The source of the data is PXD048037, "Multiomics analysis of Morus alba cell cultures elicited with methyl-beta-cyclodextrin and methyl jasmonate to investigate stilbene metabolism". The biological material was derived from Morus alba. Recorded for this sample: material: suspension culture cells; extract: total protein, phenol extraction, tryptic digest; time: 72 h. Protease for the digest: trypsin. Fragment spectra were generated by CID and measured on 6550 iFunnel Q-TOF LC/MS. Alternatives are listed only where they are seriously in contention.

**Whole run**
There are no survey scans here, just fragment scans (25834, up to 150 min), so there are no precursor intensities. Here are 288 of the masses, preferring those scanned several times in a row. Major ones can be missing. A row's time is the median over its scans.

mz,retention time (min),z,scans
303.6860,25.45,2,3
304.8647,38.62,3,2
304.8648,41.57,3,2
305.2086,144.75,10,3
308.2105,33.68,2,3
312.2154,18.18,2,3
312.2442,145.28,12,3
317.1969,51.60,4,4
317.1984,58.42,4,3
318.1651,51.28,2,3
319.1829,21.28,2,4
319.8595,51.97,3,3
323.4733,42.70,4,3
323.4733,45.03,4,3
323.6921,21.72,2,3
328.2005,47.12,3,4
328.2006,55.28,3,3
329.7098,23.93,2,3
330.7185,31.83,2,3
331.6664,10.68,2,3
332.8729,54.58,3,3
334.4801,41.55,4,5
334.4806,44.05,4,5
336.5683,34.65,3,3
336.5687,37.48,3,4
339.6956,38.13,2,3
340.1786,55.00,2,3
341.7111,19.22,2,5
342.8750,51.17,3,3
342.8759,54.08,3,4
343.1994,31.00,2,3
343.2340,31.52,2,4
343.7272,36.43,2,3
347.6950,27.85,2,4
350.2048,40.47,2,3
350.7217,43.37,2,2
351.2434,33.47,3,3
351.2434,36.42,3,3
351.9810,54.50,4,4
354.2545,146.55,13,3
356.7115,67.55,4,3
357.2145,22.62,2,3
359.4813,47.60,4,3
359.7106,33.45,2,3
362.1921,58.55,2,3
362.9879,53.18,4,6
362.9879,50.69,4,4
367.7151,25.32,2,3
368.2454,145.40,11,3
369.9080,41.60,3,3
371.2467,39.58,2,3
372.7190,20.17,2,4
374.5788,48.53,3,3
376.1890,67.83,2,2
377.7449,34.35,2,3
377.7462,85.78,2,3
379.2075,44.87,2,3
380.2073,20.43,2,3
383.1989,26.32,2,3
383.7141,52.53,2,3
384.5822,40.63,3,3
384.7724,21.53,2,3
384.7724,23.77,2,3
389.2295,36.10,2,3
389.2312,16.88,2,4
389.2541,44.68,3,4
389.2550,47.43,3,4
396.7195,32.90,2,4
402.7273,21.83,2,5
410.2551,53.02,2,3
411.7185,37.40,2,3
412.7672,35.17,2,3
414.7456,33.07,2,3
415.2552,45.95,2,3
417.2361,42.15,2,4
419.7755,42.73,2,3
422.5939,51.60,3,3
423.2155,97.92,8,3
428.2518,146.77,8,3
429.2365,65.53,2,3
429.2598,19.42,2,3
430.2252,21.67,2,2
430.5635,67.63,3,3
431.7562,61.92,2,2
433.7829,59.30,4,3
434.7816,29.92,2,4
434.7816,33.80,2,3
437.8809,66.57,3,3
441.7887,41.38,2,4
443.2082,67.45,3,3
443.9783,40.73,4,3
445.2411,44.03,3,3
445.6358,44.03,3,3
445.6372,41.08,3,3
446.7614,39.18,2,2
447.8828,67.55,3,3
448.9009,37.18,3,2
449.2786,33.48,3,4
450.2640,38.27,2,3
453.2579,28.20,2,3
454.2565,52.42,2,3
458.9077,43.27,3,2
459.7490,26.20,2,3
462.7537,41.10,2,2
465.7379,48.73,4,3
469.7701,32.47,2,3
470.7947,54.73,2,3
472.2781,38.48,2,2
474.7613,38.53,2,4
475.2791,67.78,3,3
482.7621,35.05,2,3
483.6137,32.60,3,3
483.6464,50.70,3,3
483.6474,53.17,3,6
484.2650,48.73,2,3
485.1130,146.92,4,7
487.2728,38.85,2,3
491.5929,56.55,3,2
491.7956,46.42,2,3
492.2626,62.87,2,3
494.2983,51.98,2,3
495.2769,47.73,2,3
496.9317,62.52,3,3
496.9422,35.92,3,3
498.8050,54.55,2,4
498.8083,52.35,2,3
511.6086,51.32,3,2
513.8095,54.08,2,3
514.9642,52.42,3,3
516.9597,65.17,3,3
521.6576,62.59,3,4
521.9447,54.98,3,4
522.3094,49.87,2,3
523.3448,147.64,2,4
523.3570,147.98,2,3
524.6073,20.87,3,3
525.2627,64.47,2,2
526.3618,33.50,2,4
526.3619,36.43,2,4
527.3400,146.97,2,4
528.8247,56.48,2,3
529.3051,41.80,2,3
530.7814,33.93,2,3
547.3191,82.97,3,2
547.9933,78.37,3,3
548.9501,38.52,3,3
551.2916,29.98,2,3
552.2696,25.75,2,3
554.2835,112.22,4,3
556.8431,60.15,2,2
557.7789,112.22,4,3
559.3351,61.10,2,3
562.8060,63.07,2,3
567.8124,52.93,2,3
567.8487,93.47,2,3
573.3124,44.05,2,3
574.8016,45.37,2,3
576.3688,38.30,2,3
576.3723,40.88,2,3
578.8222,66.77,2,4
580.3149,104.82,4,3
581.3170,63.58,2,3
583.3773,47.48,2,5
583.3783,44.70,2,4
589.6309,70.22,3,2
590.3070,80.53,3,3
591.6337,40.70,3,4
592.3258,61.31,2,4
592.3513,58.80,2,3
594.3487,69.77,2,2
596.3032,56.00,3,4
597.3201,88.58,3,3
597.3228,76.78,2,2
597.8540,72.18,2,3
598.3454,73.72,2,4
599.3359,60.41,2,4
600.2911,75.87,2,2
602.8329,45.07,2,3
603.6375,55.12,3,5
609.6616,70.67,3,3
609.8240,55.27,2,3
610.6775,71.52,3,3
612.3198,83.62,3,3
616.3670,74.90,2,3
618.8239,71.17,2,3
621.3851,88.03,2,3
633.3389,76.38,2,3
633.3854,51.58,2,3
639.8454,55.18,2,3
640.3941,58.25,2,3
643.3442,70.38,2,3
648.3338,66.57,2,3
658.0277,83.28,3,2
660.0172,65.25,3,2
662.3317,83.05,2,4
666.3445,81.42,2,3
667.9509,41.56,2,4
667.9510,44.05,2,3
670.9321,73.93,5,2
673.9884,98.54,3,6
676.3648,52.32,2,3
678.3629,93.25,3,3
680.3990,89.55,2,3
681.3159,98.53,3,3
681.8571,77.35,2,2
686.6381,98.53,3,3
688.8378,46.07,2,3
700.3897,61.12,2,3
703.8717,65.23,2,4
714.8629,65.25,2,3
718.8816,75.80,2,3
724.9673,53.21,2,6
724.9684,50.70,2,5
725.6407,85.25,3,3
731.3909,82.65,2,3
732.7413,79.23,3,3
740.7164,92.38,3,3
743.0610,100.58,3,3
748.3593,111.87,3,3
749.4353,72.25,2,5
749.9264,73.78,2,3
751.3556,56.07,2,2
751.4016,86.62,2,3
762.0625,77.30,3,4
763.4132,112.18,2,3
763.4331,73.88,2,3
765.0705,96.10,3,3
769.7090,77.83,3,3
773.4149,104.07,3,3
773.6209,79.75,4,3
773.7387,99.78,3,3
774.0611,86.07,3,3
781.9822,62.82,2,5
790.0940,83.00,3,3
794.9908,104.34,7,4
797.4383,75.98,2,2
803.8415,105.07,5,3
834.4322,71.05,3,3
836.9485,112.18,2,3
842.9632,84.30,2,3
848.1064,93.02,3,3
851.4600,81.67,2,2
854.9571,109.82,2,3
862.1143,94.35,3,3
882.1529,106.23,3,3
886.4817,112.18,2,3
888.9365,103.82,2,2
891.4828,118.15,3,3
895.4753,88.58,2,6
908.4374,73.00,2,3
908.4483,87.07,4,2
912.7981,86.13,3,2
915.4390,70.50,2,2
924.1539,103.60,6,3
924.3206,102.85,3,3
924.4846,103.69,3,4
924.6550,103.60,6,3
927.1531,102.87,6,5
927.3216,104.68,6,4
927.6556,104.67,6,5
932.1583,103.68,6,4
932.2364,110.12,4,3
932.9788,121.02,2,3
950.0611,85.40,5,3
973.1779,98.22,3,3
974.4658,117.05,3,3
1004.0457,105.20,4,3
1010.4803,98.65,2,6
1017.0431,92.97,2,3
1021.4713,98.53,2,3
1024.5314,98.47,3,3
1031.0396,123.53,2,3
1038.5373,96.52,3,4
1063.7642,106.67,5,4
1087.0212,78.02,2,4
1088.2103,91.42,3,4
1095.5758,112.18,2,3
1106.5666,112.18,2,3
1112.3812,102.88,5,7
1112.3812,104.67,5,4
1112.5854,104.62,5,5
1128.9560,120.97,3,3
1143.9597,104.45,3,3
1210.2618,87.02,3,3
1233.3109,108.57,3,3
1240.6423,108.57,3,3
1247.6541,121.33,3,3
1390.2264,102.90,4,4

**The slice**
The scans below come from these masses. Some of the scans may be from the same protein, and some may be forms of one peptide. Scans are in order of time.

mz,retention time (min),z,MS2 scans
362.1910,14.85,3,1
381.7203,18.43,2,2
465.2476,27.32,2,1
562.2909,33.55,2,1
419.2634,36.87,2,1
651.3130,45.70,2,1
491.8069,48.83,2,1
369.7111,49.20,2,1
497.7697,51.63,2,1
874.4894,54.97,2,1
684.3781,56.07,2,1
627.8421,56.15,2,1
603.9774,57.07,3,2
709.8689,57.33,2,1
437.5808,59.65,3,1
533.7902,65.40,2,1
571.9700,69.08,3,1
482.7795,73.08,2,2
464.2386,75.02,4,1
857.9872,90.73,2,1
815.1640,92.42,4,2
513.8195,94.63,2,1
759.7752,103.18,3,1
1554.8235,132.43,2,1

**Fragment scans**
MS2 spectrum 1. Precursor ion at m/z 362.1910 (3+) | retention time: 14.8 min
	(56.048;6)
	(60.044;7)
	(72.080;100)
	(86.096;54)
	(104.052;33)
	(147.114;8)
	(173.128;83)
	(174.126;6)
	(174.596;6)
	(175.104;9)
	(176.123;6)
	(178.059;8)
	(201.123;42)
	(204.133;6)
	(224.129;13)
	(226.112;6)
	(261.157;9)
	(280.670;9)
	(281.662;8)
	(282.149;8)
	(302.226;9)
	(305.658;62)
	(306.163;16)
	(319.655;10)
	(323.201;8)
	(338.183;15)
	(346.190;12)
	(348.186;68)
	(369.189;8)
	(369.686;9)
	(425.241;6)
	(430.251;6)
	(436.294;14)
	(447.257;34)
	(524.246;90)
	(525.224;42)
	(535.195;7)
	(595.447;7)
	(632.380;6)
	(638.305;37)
Proposed peptide: MGHAGAIVSGGK (99%)
Annotation:
Imm-S: 60.04
Imm-V: 72.08
Imm-L/I: 86.10
Imm-M: 104.05
y1: 147.11
y4^2: 174.60
y2: 204.13
y5^2: 224.13
y3: 261.16
y6^2: 280.67
b7^2: 319.66
y4: 348.19
b8^2: 369.19
y5: 447.26
b6: 525.22
b7: 638.31

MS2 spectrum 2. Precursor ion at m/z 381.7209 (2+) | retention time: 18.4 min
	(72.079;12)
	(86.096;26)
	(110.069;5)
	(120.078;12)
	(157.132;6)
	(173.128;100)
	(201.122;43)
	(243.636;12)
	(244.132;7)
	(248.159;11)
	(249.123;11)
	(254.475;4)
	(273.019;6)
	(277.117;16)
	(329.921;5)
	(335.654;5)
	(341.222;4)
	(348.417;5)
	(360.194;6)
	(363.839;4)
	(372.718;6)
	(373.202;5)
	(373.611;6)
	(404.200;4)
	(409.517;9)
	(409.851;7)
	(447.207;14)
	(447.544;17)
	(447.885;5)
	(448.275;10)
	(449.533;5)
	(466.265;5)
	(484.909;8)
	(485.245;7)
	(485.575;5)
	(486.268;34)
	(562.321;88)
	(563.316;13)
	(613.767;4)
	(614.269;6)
Proposed peptide: SLNSLTK (80%)
Annotation:
Imm-L/I: 86.10
a2: 173.13
b2: 201.12
y2: 248.16
parent-H2O^2: 372.72
parent-NH3^2: 373.20
y4: 448.28
y5: 562.32

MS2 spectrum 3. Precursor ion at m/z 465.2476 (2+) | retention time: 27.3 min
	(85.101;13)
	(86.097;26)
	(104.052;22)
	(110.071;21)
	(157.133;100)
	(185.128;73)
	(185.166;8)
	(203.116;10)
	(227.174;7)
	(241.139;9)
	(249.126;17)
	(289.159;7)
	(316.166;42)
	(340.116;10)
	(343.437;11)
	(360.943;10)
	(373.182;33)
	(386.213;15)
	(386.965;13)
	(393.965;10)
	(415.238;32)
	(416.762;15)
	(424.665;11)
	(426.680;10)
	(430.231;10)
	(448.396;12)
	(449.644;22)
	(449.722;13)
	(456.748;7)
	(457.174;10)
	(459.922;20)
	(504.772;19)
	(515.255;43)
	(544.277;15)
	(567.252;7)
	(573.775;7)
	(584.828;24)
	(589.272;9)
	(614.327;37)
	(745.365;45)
Proposed peptide: AIMVEPNR (99%)
Annotation:
Imm-L/I: 86.10
Imm-M: 104.05
a2: 157.13
b2: 185.13
y4-H2O^2: 249.13
y2: 289.16
b3: 316.17
y6^2: 373.18
y3: 386.21
b4: 415.24
y4: 515.26
b5: 544.28
y5: 614.33
y6: 745.37

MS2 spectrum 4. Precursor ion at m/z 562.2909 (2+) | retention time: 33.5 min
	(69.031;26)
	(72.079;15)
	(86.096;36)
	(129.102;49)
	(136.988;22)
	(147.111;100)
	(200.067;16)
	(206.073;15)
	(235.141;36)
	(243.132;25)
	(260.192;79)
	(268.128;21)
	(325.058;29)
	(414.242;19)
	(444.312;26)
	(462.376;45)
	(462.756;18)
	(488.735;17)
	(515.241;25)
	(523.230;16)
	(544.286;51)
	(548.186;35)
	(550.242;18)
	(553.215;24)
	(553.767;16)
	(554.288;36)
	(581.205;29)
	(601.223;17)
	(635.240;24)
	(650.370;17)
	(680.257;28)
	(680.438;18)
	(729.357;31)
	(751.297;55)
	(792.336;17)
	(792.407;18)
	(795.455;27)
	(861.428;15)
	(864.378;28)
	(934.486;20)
Proposed peptide: [Formyl]-NYYNPALIK (50%) or REKSTASTDK with an M+1 precursor (5%)
Another sequence also explains some of the peaks.
Annotation for the first candidate:
Imm-L/I: 86.10
y1-H2O: 129.10
y1: 147.11
y2: 260.19
y4: 444.31
parent-NH3^2: 553.77
b5: 680.26
b6: 751.30
b7: 864.38

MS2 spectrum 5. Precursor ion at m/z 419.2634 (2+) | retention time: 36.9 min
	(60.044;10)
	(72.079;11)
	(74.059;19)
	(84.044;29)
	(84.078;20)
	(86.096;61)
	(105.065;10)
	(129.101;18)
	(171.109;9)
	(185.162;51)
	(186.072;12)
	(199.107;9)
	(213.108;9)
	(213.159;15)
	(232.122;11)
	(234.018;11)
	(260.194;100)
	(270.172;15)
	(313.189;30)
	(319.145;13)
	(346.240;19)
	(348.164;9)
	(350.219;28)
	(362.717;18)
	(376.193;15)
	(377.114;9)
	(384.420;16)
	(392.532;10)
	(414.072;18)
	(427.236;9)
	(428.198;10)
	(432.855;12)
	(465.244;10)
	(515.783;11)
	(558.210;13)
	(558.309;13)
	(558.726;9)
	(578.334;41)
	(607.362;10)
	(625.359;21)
Proposed peptide: IVHIDLK (85%)
Annotation:
Imm-V: 72.08
Imm-L/I: 86.10
y1-H2O: 129.10
a2: 185.16
b2: 213.16
y2: 260.19
y5^2: 313.19
b3: 350.22
y6^2: 362.72
internal VHID: 465.24
b5: 578.33
y5-H2O: 607.36
y5: 625.36

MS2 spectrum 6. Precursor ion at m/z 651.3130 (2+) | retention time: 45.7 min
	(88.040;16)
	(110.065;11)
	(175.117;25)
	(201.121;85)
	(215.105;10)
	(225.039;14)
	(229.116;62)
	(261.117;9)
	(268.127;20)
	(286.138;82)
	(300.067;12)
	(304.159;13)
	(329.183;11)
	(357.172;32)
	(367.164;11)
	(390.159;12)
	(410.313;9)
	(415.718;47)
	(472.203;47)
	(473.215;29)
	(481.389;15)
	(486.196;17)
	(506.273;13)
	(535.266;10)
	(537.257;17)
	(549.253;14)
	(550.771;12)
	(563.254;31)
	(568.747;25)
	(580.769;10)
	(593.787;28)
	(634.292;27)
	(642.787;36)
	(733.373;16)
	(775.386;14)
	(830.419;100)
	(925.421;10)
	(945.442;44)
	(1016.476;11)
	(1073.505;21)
Proposed peptide: DLGADPVAQMER (99%)
Annotation:
a1: 88.04
y1: 175.12
a2: 201.12
b2: 229.12
b3-H2O: 268.13
b3: 286.14
y2: 304.16
b4: 357.17
y7^2: 415.72
b5: 472.20
y8^2: 473.22
y10^2: 537.26
y4: 563.25
y11^2: 593.79
y5: 634.29
parent-NH3^2: 642.79
y6: 733.37
y7: 830.42
y8: 945.44
y9: 1016.48
y10: 1073.51

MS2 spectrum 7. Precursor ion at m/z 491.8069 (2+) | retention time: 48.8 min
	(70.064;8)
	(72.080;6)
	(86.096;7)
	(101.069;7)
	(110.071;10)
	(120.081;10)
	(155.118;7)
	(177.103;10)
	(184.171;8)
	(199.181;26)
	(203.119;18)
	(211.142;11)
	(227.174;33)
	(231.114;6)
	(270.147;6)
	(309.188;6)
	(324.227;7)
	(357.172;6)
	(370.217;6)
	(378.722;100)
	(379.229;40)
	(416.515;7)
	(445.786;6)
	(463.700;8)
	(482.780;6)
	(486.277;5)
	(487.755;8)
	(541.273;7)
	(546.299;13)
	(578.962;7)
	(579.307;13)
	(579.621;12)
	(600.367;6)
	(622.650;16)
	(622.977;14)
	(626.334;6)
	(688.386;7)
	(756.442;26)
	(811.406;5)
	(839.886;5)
Proposed peptide: LLPIANVSR (90%)
Annotation:
Imm-P: 70.06
Imm-V: 72.08
Imm-L/I: 86.10
a2: 199.18
b2: 227.17
b3: 324.23
y7^2: 378.72
y5: 546.30
y7: 756.44

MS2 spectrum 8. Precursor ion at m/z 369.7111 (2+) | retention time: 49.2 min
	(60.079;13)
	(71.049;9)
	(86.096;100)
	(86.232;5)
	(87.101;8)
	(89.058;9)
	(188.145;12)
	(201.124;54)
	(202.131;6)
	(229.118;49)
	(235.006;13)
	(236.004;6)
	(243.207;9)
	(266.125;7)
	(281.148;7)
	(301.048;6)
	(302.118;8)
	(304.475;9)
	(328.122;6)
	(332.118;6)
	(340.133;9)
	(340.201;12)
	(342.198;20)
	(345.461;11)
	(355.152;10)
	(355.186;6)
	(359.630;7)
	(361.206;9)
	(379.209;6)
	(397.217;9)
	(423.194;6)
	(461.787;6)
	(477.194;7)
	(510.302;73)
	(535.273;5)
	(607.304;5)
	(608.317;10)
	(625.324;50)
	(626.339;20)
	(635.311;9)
Proposed peptide: LDLGHAL (85%)
Annotation:
Imm-L/I: 86.10
Imm-L/I 13C: 87.10
a2: 201.12
b2: 229.12
internal GHA: 266.13
y3: 340.20
b3: 342.20
y4-H2O: 379.21
y4: 397.22
internal DLGH: 423.19
y5: 510.30
y6: 625.32

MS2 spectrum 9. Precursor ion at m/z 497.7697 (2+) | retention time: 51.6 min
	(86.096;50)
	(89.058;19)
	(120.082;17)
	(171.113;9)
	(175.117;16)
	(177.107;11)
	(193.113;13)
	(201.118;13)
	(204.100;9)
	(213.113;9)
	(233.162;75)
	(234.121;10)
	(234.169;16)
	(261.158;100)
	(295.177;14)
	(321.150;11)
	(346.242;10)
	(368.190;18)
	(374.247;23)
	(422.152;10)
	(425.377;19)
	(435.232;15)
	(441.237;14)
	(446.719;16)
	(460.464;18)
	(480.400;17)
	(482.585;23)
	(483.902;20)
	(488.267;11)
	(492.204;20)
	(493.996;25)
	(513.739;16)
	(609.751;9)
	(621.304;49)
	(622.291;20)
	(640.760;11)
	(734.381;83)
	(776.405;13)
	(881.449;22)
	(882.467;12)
Proposed peptide: LFLGEPYR (99%)
Annotation:
Imm-L/I: 86.10
Imm-F: 120.08
internal LG: 171.11
y1: 175.12
a2: 233.16
b2: 261.16
y2-NH3: 321.15
a3: 346.24
b3: 374.25
y3: 435.23
y7^2: 441.24
y5: 621.30
y6: 734.38
y7: 881.45

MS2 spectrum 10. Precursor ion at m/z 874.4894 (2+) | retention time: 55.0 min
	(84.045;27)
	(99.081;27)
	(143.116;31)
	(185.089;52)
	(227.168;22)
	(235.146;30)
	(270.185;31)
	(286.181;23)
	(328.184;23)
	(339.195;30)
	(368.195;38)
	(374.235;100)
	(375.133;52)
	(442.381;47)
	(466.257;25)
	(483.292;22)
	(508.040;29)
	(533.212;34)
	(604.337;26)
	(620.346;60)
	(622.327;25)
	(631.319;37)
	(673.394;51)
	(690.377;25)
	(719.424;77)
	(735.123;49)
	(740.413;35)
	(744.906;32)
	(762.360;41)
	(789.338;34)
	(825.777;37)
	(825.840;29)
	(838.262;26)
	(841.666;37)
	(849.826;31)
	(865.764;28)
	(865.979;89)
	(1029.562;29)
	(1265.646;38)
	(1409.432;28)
Proposed peptide: LGVVNHVVEEGQLLNK (90%)
Annotation:
Imm-E-H2O: 84.05
a2: 143.12
b3: 270.19
internal VVE: 328.18
y3: 374.24
b5-NH3: 466.26
b5: 483.29
b6: 620.35
b12-H2O^2: 622.33
b12^2: 631.32
y12^2: 690.38
b7: 719.42
parent-NH3^2: 865.98
y9: 1029.56

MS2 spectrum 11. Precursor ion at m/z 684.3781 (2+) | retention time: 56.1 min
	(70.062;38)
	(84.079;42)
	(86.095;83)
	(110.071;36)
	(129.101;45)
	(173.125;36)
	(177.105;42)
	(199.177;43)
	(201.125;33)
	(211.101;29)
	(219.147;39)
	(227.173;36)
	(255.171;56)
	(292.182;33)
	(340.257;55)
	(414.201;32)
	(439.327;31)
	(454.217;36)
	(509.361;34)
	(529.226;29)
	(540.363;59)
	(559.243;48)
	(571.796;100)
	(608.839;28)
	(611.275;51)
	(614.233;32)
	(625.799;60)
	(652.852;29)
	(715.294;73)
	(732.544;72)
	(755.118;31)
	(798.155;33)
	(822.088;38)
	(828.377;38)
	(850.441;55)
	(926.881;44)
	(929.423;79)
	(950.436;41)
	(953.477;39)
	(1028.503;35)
Proposed peptide: LLLVTLGEHGC[Carbamidomethyl]R (99%)
Annotation:
Imm-L/I: 86.10
Imm-H: 110.07
a2: 199.18
b2: 227.17
b3: 340.26
b4: 439.33
y4: 529.23
y6: 715.29
y7: 828.38
y8: 929.42
y9: 1028.50

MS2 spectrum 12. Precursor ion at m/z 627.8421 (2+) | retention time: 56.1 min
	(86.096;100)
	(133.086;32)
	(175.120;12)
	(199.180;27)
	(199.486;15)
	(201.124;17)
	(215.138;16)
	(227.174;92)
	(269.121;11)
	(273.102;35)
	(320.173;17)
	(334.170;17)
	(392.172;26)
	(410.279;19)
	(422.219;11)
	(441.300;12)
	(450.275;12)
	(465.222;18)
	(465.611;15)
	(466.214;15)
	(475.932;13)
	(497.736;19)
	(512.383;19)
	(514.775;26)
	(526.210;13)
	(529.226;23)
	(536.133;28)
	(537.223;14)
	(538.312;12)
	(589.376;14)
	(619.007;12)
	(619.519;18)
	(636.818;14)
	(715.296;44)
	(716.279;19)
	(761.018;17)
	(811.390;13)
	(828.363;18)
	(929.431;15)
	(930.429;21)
Relative to scan 11, this peptide measures about 113.07 Da lighter. The peaks in common include scan 11's b2, y4, y6, y7 and y8.
Proposed peptide: LLVTLGEHGC[Carbamidomethyl]R (90%)
Annotation:
Imm-L/I: 86.10
y1: 175.12
a2: 199.18
internal VT: 201.12
internal TL: 215.14
b2: 227.17
y3: 392.17
y8^2: 465.22
y4: 529.23
y6: 715.30
y7: 828.36
y8: 929.43

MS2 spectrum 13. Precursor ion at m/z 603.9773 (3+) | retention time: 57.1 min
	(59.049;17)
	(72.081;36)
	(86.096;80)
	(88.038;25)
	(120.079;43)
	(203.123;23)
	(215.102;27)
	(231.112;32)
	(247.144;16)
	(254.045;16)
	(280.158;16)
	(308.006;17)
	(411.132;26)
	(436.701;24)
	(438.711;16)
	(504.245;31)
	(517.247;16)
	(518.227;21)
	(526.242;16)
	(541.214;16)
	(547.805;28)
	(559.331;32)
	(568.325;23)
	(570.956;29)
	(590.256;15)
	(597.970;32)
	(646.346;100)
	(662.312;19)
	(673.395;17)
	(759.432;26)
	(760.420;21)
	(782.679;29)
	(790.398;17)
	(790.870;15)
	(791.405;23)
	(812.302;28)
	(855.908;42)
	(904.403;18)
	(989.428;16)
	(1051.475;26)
Proposed peptide: VFDKDQNGFISAAELR (90%)
Annotation:
Imm-V: 72.08
Imm-L/I: 86.10
Imm-D: 88.04
Imm-F: 120.08
b2: 247.14
y5^2: 280.16
b9^2: 526.24
parent-H2O^3: 597.97
y6: 646.35
y7: 759.43
b8: 904.40
b9: 1051.48

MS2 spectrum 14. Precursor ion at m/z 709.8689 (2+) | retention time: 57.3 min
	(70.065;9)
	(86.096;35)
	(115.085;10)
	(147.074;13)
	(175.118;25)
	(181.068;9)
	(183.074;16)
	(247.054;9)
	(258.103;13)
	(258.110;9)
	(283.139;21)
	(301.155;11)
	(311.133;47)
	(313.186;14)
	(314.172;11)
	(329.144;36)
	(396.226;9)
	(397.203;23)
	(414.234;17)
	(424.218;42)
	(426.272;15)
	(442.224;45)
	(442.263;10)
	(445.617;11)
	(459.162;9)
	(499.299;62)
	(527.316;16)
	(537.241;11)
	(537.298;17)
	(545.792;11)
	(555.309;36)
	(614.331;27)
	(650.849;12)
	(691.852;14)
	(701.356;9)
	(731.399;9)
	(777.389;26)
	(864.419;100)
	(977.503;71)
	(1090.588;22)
Proposed peptide: EAGALLSYDPNLR (99%)
Annotation:
Imm-P: 70.07
Imm-L/I: 86.10
y1: 175.12
b2-H2O: 183.07
b3: 258.11
b4-H2O: 311.13
internal AGAL: 313.19
b4: 329.14
a5: 414.23
b5-H2O: 424.22
b5: 442.22
y4: 499.30
a6: 527.32
b6-H2O: 537.30
y9^2: 545.79
b6: 555.31
y5: 614.33
parent-NH3^2: 701.36
y6: 777.39
y7: 864.42
y8: 977.50
y9: 1090.59

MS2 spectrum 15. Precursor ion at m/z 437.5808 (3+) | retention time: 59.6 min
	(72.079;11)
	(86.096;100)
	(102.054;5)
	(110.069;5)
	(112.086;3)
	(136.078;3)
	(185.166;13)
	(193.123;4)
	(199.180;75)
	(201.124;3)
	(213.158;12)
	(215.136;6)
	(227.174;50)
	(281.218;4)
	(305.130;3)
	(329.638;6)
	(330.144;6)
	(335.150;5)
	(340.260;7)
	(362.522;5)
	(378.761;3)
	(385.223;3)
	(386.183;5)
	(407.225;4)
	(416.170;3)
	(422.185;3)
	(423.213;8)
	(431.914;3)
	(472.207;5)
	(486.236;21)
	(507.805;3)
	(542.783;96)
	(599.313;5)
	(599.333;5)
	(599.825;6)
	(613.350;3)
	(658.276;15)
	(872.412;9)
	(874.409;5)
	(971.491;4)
Against scan 11, this peptide measures about 57.02 Da lighter. The peaks in common include scan 11's b2 and b3. Moved by the same mass: scan 11's y4 to 472.21, y6 to 658.28, y8 to 872.41, y9 to 971.49.
Proposed peptide: LLLVTLGEHGCR (99%)
Annotation:
Imm-V: 72.08
Imm-L/I: 86.10
Imm-E: 102.05
Imm-H: 110.07
Imm-R-NH3: 112.09
a2: 199.18
internal VT: 201.12
b2: 227.17
y6^2: 329.64
y3: 335.15
b3: 340.26
y7^2: 386.18
y4: 472.21
y9^2: 486.24
y10^2: 542.78
y11^2: 599.33
y6: 658.28
y8: 872.41
y9: 971.49

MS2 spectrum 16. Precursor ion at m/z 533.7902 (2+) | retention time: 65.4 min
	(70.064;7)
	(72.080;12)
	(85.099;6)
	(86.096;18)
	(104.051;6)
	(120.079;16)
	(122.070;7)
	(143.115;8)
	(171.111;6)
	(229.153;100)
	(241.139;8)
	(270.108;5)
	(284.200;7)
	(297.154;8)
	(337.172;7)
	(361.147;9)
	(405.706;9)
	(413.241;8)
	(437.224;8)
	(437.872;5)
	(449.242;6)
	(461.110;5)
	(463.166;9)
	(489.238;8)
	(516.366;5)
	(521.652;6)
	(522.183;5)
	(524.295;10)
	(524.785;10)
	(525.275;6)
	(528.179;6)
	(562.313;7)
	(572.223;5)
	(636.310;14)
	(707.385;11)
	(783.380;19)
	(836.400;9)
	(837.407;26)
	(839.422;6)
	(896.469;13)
Proposed peptide: GILFFEGQR (99%)
Annotation:
Imm-L/I: 86.10
Imm-F: 120.08
a2: 143.12
b2: 171.11
b3: 284.20
y4: 489.24
parent-H2O^2: 524.79
parent-NH3^2: 525.28
y5: 636.31
b6: 707.39
y6: 783.38
y7: 896.47

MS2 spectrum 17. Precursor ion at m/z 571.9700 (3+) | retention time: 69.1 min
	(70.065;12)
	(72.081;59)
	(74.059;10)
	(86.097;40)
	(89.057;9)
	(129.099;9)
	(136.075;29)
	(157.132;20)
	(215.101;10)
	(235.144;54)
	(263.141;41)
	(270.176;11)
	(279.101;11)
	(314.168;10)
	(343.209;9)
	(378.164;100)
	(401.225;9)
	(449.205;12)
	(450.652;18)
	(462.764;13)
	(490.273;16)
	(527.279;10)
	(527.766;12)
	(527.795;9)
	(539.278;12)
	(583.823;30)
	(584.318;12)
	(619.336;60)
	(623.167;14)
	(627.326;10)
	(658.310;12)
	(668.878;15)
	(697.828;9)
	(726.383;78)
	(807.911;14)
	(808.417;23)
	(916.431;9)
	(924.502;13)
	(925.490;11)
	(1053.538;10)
Proposed peptide: VYDVAIESPLHFAPR (99%)
Annotation:
Imm-P: 70.07
Imm-V: 72.08
Imm-L/I: 86.10
Imm-Y: 136.08
internal DV: 215.10
a2: 235.14
b2: 263.14
y5^2: 314.17
y3: 343.21
b3: 378.16
internal YDVA: 449.21
y8^2: 462.76
y4: 490.27
y9^2: 527.28
y10^2: 583.82
y11^2: 619.34
y5: 627.33
y12^2: 668.88
y13^2: 726.38
y14^2: 807.91
y14^2 13C: 808.42
y8: 924.50
y9: 1053.54

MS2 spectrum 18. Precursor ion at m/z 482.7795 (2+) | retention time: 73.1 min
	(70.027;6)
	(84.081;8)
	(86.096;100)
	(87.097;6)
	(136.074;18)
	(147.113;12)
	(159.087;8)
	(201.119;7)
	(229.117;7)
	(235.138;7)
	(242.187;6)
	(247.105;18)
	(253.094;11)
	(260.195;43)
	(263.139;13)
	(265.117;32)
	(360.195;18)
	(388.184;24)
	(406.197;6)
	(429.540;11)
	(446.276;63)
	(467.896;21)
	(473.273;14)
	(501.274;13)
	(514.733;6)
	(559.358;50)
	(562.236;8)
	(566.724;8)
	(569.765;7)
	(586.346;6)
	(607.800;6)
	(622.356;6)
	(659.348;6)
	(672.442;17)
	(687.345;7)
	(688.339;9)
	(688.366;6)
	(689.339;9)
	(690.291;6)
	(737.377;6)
Proposed peptide: EYLLWLK (99%)
Annotation:
Imm-K-NH3: 84.08
Imm-L/I: 86.10
Imm-Y: 136.07
y1: 147.11
y2-H2O: 242.19
y2: 260.20
a2: 265.12
b3-H2O: 388.18
b3: 406.20
y3: 446.28
b4-H2O: 501.27
y4: 559.36
y5: 672.44
b5-H2O: 687.35

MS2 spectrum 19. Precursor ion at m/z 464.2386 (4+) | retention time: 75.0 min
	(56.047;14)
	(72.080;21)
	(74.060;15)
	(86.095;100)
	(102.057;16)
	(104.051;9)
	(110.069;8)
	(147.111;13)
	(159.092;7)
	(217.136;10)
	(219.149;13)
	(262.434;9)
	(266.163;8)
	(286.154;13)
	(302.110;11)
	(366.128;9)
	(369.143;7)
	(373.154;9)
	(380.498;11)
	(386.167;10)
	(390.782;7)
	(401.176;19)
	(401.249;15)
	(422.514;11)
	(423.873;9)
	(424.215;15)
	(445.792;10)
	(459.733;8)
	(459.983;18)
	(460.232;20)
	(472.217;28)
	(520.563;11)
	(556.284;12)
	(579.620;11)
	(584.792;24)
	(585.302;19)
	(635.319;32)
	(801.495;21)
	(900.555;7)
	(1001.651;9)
Proposed peptide: VWDALTGDVLHSFEHK (90%)
Annotation:
Imm-V: 72.08
y1^2: 74.06
Imm-L/I: 86.10
Imm-H: 110.07
y1: 147.11
Imm-W: 159.09
b2: 286.15
b3: 401.18
y11^3: 423.87
parent-H2O^4: 459.73
parent-NH3^4: 459.98
parent-NH3^4 13C: 460.23
b4: 472.22
y9^2: 556.28
y10^2: 584.79
b5: 585.30
y11^2: 635.32

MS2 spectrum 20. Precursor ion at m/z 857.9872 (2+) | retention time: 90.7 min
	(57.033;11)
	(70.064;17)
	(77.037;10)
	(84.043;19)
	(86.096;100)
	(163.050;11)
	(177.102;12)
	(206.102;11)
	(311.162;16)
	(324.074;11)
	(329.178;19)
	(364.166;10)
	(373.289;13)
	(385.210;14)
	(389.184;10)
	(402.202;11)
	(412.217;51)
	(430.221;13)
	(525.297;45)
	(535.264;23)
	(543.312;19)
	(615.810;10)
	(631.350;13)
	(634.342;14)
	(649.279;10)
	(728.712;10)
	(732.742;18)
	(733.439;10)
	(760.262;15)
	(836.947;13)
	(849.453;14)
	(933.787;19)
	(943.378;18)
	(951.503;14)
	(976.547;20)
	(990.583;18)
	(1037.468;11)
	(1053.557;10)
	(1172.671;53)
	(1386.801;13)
Proposed peptide: TNLTLPVPAFTVISGGK (90%)
Annotation:
Imm-P: 70.06
Imm-L/I: 86.10
b3: 329.18
b4-H2O: 412.22
b4: 430.22
b5-H2O: 525.30
b5: 543.31
y10: 976.55
y12: 1172.67
y14: 1386.80

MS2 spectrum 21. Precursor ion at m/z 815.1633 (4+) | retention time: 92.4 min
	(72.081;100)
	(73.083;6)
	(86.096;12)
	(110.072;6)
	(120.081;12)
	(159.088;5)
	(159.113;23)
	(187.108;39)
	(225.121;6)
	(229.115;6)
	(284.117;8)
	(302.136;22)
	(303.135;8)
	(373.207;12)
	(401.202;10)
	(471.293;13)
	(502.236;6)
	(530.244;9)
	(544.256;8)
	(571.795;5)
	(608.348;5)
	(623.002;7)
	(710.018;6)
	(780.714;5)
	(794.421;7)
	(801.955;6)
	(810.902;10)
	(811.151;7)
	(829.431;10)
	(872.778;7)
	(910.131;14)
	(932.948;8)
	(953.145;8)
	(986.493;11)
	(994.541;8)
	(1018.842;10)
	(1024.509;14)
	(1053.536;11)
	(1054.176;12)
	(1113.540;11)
Proposed peptide: VSDVELEFLTGSDKIDDESALSLWHPNLK (90%)
Annotation:
Imm-V: 72.08
Imm-V 13C: 73.08
Imm-L/I: 86.10
Imm-H: 110.07
Imm-F: 120.08
a2: 159.11
b2: 187.11
b3: 302.14
a4: 373.21
b4: 401.20
y4: 471.29
b5: 530.24
y5: 608.35
y6: 794.42
parent-NH3^4: 810.90
parent-NH3^4 13C: 811.15
y22^3: 829.43
y24^3: 910.13
y25^3: 953.15
y8: 994.54
y27^3: 1024.51
y28^3: 1053.54
y20^2: 1113.54

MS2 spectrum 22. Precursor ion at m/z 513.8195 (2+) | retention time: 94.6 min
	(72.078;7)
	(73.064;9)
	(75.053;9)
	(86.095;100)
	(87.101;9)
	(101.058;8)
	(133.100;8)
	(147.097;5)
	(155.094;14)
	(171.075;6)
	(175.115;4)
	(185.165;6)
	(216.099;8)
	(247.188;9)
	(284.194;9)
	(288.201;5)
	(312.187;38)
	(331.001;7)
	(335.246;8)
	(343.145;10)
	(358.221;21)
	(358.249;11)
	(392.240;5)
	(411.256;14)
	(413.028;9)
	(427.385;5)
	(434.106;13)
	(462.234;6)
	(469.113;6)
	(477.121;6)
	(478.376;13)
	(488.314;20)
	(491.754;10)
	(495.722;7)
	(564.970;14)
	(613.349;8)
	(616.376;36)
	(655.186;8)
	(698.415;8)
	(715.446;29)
Proposed peptide: none found

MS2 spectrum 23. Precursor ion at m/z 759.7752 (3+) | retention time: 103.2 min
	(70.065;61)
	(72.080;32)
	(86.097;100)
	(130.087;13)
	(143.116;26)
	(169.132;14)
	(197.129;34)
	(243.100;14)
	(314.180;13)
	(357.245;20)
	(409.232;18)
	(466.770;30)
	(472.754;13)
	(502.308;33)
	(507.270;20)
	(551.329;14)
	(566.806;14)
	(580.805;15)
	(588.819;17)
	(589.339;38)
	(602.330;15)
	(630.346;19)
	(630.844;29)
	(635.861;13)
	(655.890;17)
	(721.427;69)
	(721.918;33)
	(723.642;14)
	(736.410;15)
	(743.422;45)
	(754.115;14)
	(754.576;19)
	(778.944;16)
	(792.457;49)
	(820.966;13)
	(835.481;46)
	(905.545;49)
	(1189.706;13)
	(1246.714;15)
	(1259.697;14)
Proposed peptide: GPLHAIFVPVGGGGLIAGIAAYVK (90%)
Annotation:
Imm-P: 70.07
Imm-V: 72.08
Imm-L/I: 86.10
y1-NH3: 130.09
internal VP-CO: 169.13
internal VP: 197.13
b8-H2O^2: 409.23
b9^2: 466.77
y5: 551.33
b6: 589.34
b14^2: 630.35
y7: 721.43
y16^2: 721.92
b7: 736.41
b16^2: 743.42
b17^2: 778.94
y8: 792.46
b8: 835.48
y9: 905.55
y13: 1189.71
y14: 1246.71
b14: 1259.70

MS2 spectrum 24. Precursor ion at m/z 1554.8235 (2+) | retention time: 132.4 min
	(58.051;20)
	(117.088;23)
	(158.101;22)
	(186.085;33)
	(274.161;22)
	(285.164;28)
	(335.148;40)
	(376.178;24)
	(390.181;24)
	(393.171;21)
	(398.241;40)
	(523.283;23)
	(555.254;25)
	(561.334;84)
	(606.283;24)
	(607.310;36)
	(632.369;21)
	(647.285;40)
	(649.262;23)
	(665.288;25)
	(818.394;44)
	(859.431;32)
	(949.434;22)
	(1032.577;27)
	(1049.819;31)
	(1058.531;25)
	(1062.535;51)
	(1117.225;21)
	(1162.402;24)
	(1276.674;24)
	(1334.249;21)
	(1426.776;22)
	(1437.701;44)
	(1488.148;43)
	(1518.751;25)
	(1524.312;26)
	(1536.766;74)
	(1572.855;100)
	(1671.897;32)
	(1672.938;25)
Proposed peptide: GQIVSFGEMLIDFVPTVSGVSLAEAPGFLK (90%)
Annotation:
b2: 186.09
b4: 398.24
y5: 561.33
y6: 632.37
b8: 818.39
b9: 949.43
y10: 1032.58
b10: 1062.54
b13: 1437.70
b14-H2O: 1518.75
b14: 1536.77
y16: 1572.86
y17: 1671.90

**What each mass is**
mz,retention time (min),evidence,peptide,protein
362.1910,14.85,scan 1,MGHAGAIVSGGK,Succinyl-CoA ligase [ADP-forming] subunit alpha-1 (W9QCQ9)
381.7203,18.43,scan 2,SLNSLTK (uncertain),"3-hydroxybutyryl-CoA dehydratase (W9SEF1), if the peptide is right"
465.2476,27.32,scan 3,AIMVEPNR,pyruvate decarboxylase (W9S7M4)
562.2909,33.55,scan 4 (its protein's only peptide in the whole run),[Formyl]-NYYNPALIK (uncertain),"rRNA-processing protein FYV7 (W9SZQ0), if the peptide is right (rests on one peptide)"
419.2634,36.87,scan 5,IVHIDLK,Pre-mRNA-splicing factor SF2 (W9S4L6)
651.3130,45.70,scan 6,DLGADPVAQMER,3-hydroxybutyryl-CoA dehydratase (W9SEF1)
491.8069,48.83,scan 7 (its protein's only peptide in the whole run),LLPIANVSR,Nuclear transcription factor Y subunit B-3 (W9RLN5) (rests on one peptide)
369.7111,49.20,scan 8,LDLGHAL,3-hydroxybutyryl-CoA dehydratase (W9SEF1)
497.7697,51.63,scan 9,LFLGEPYR,Polyphenol oxidase (W9S222)
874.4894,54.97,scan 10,LGVVNHVVEEGQLLNK,3-hydroxybutyryl-CoA dehydratase (W9SEF1)
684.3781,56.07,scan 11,LLLVTLGEHGC[Carbamidomethyl]R,fructokinase (W9RP12)
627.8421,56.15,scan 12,LLVTLGEHGC[Carbamidomethyl]R,fructokinase (W9RP12)
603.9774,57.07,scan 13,VFDKDQNGFISAAELR,Calmodulin-related protein (W9SI08)
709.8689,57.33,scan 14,EAGALLSYDPNLR,fructokinase (W9RP12)
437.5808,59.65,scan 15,LLLVTLGEHGCR,fructokinase (W9RP12)
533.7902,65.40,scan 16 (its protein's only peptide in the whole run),GILFFEGQR,Endoglucanase (W9SB89) (rests on one peptide)
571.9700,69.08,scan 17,VYDVAIESPLHFAPR,Threonine dehydratase (W9RGL2)
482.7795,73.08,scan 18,EYLLWLK,Mitochondrial glycoprotein (W9S1Z5)
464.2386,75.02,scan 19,VWDALTGDVLHSFEHK,Serine-threonine kinase receptor-associated protein (W9RGZ8)
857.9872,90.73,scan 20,TNLTLPVPAFTVISGGK,phosphopyruvate hydratase (W9SDX6)
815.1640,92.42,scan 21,VSDVELEFLTGSDKIDDESALSLWHPNLK,fructokinase (W9RP12)
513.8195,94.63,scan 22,no label,-
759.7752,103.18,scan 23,GPLHAIFVPVGGGGLIAGIAAYVK,Threonine dehydratase (W9RGL2)
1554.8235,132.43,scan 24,GQIVSFGEMLIDFVPTVSGVSLAEAPGFLK,fructokinase (W9RP12)

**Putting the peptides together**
- Scans 6, 8 and 10: 3 peptides of 3-hydroxybutyryl-CoA dehydratase (L484_009258, W9SEF1, Morus notabilis). These scans cover residues 85-96, 177-192 and 221-227 of its 265 residues. Scan 2 may belong here too.
- Scans 11, 12, 14, 15, 21 and 24: 5 peptides of fructokinase (L484_003616, W9RP12, Morus notabilis). These scans cover residues 12-41, 166-178 and 204-244 of its 330 residues.
- Scans 17 and 23: 2 peptides of Threonine dehydratase (L484_022629, W9RGL2, Morus notabilis). These scans cover residues 122-136 and 276-299 of its 610 residues.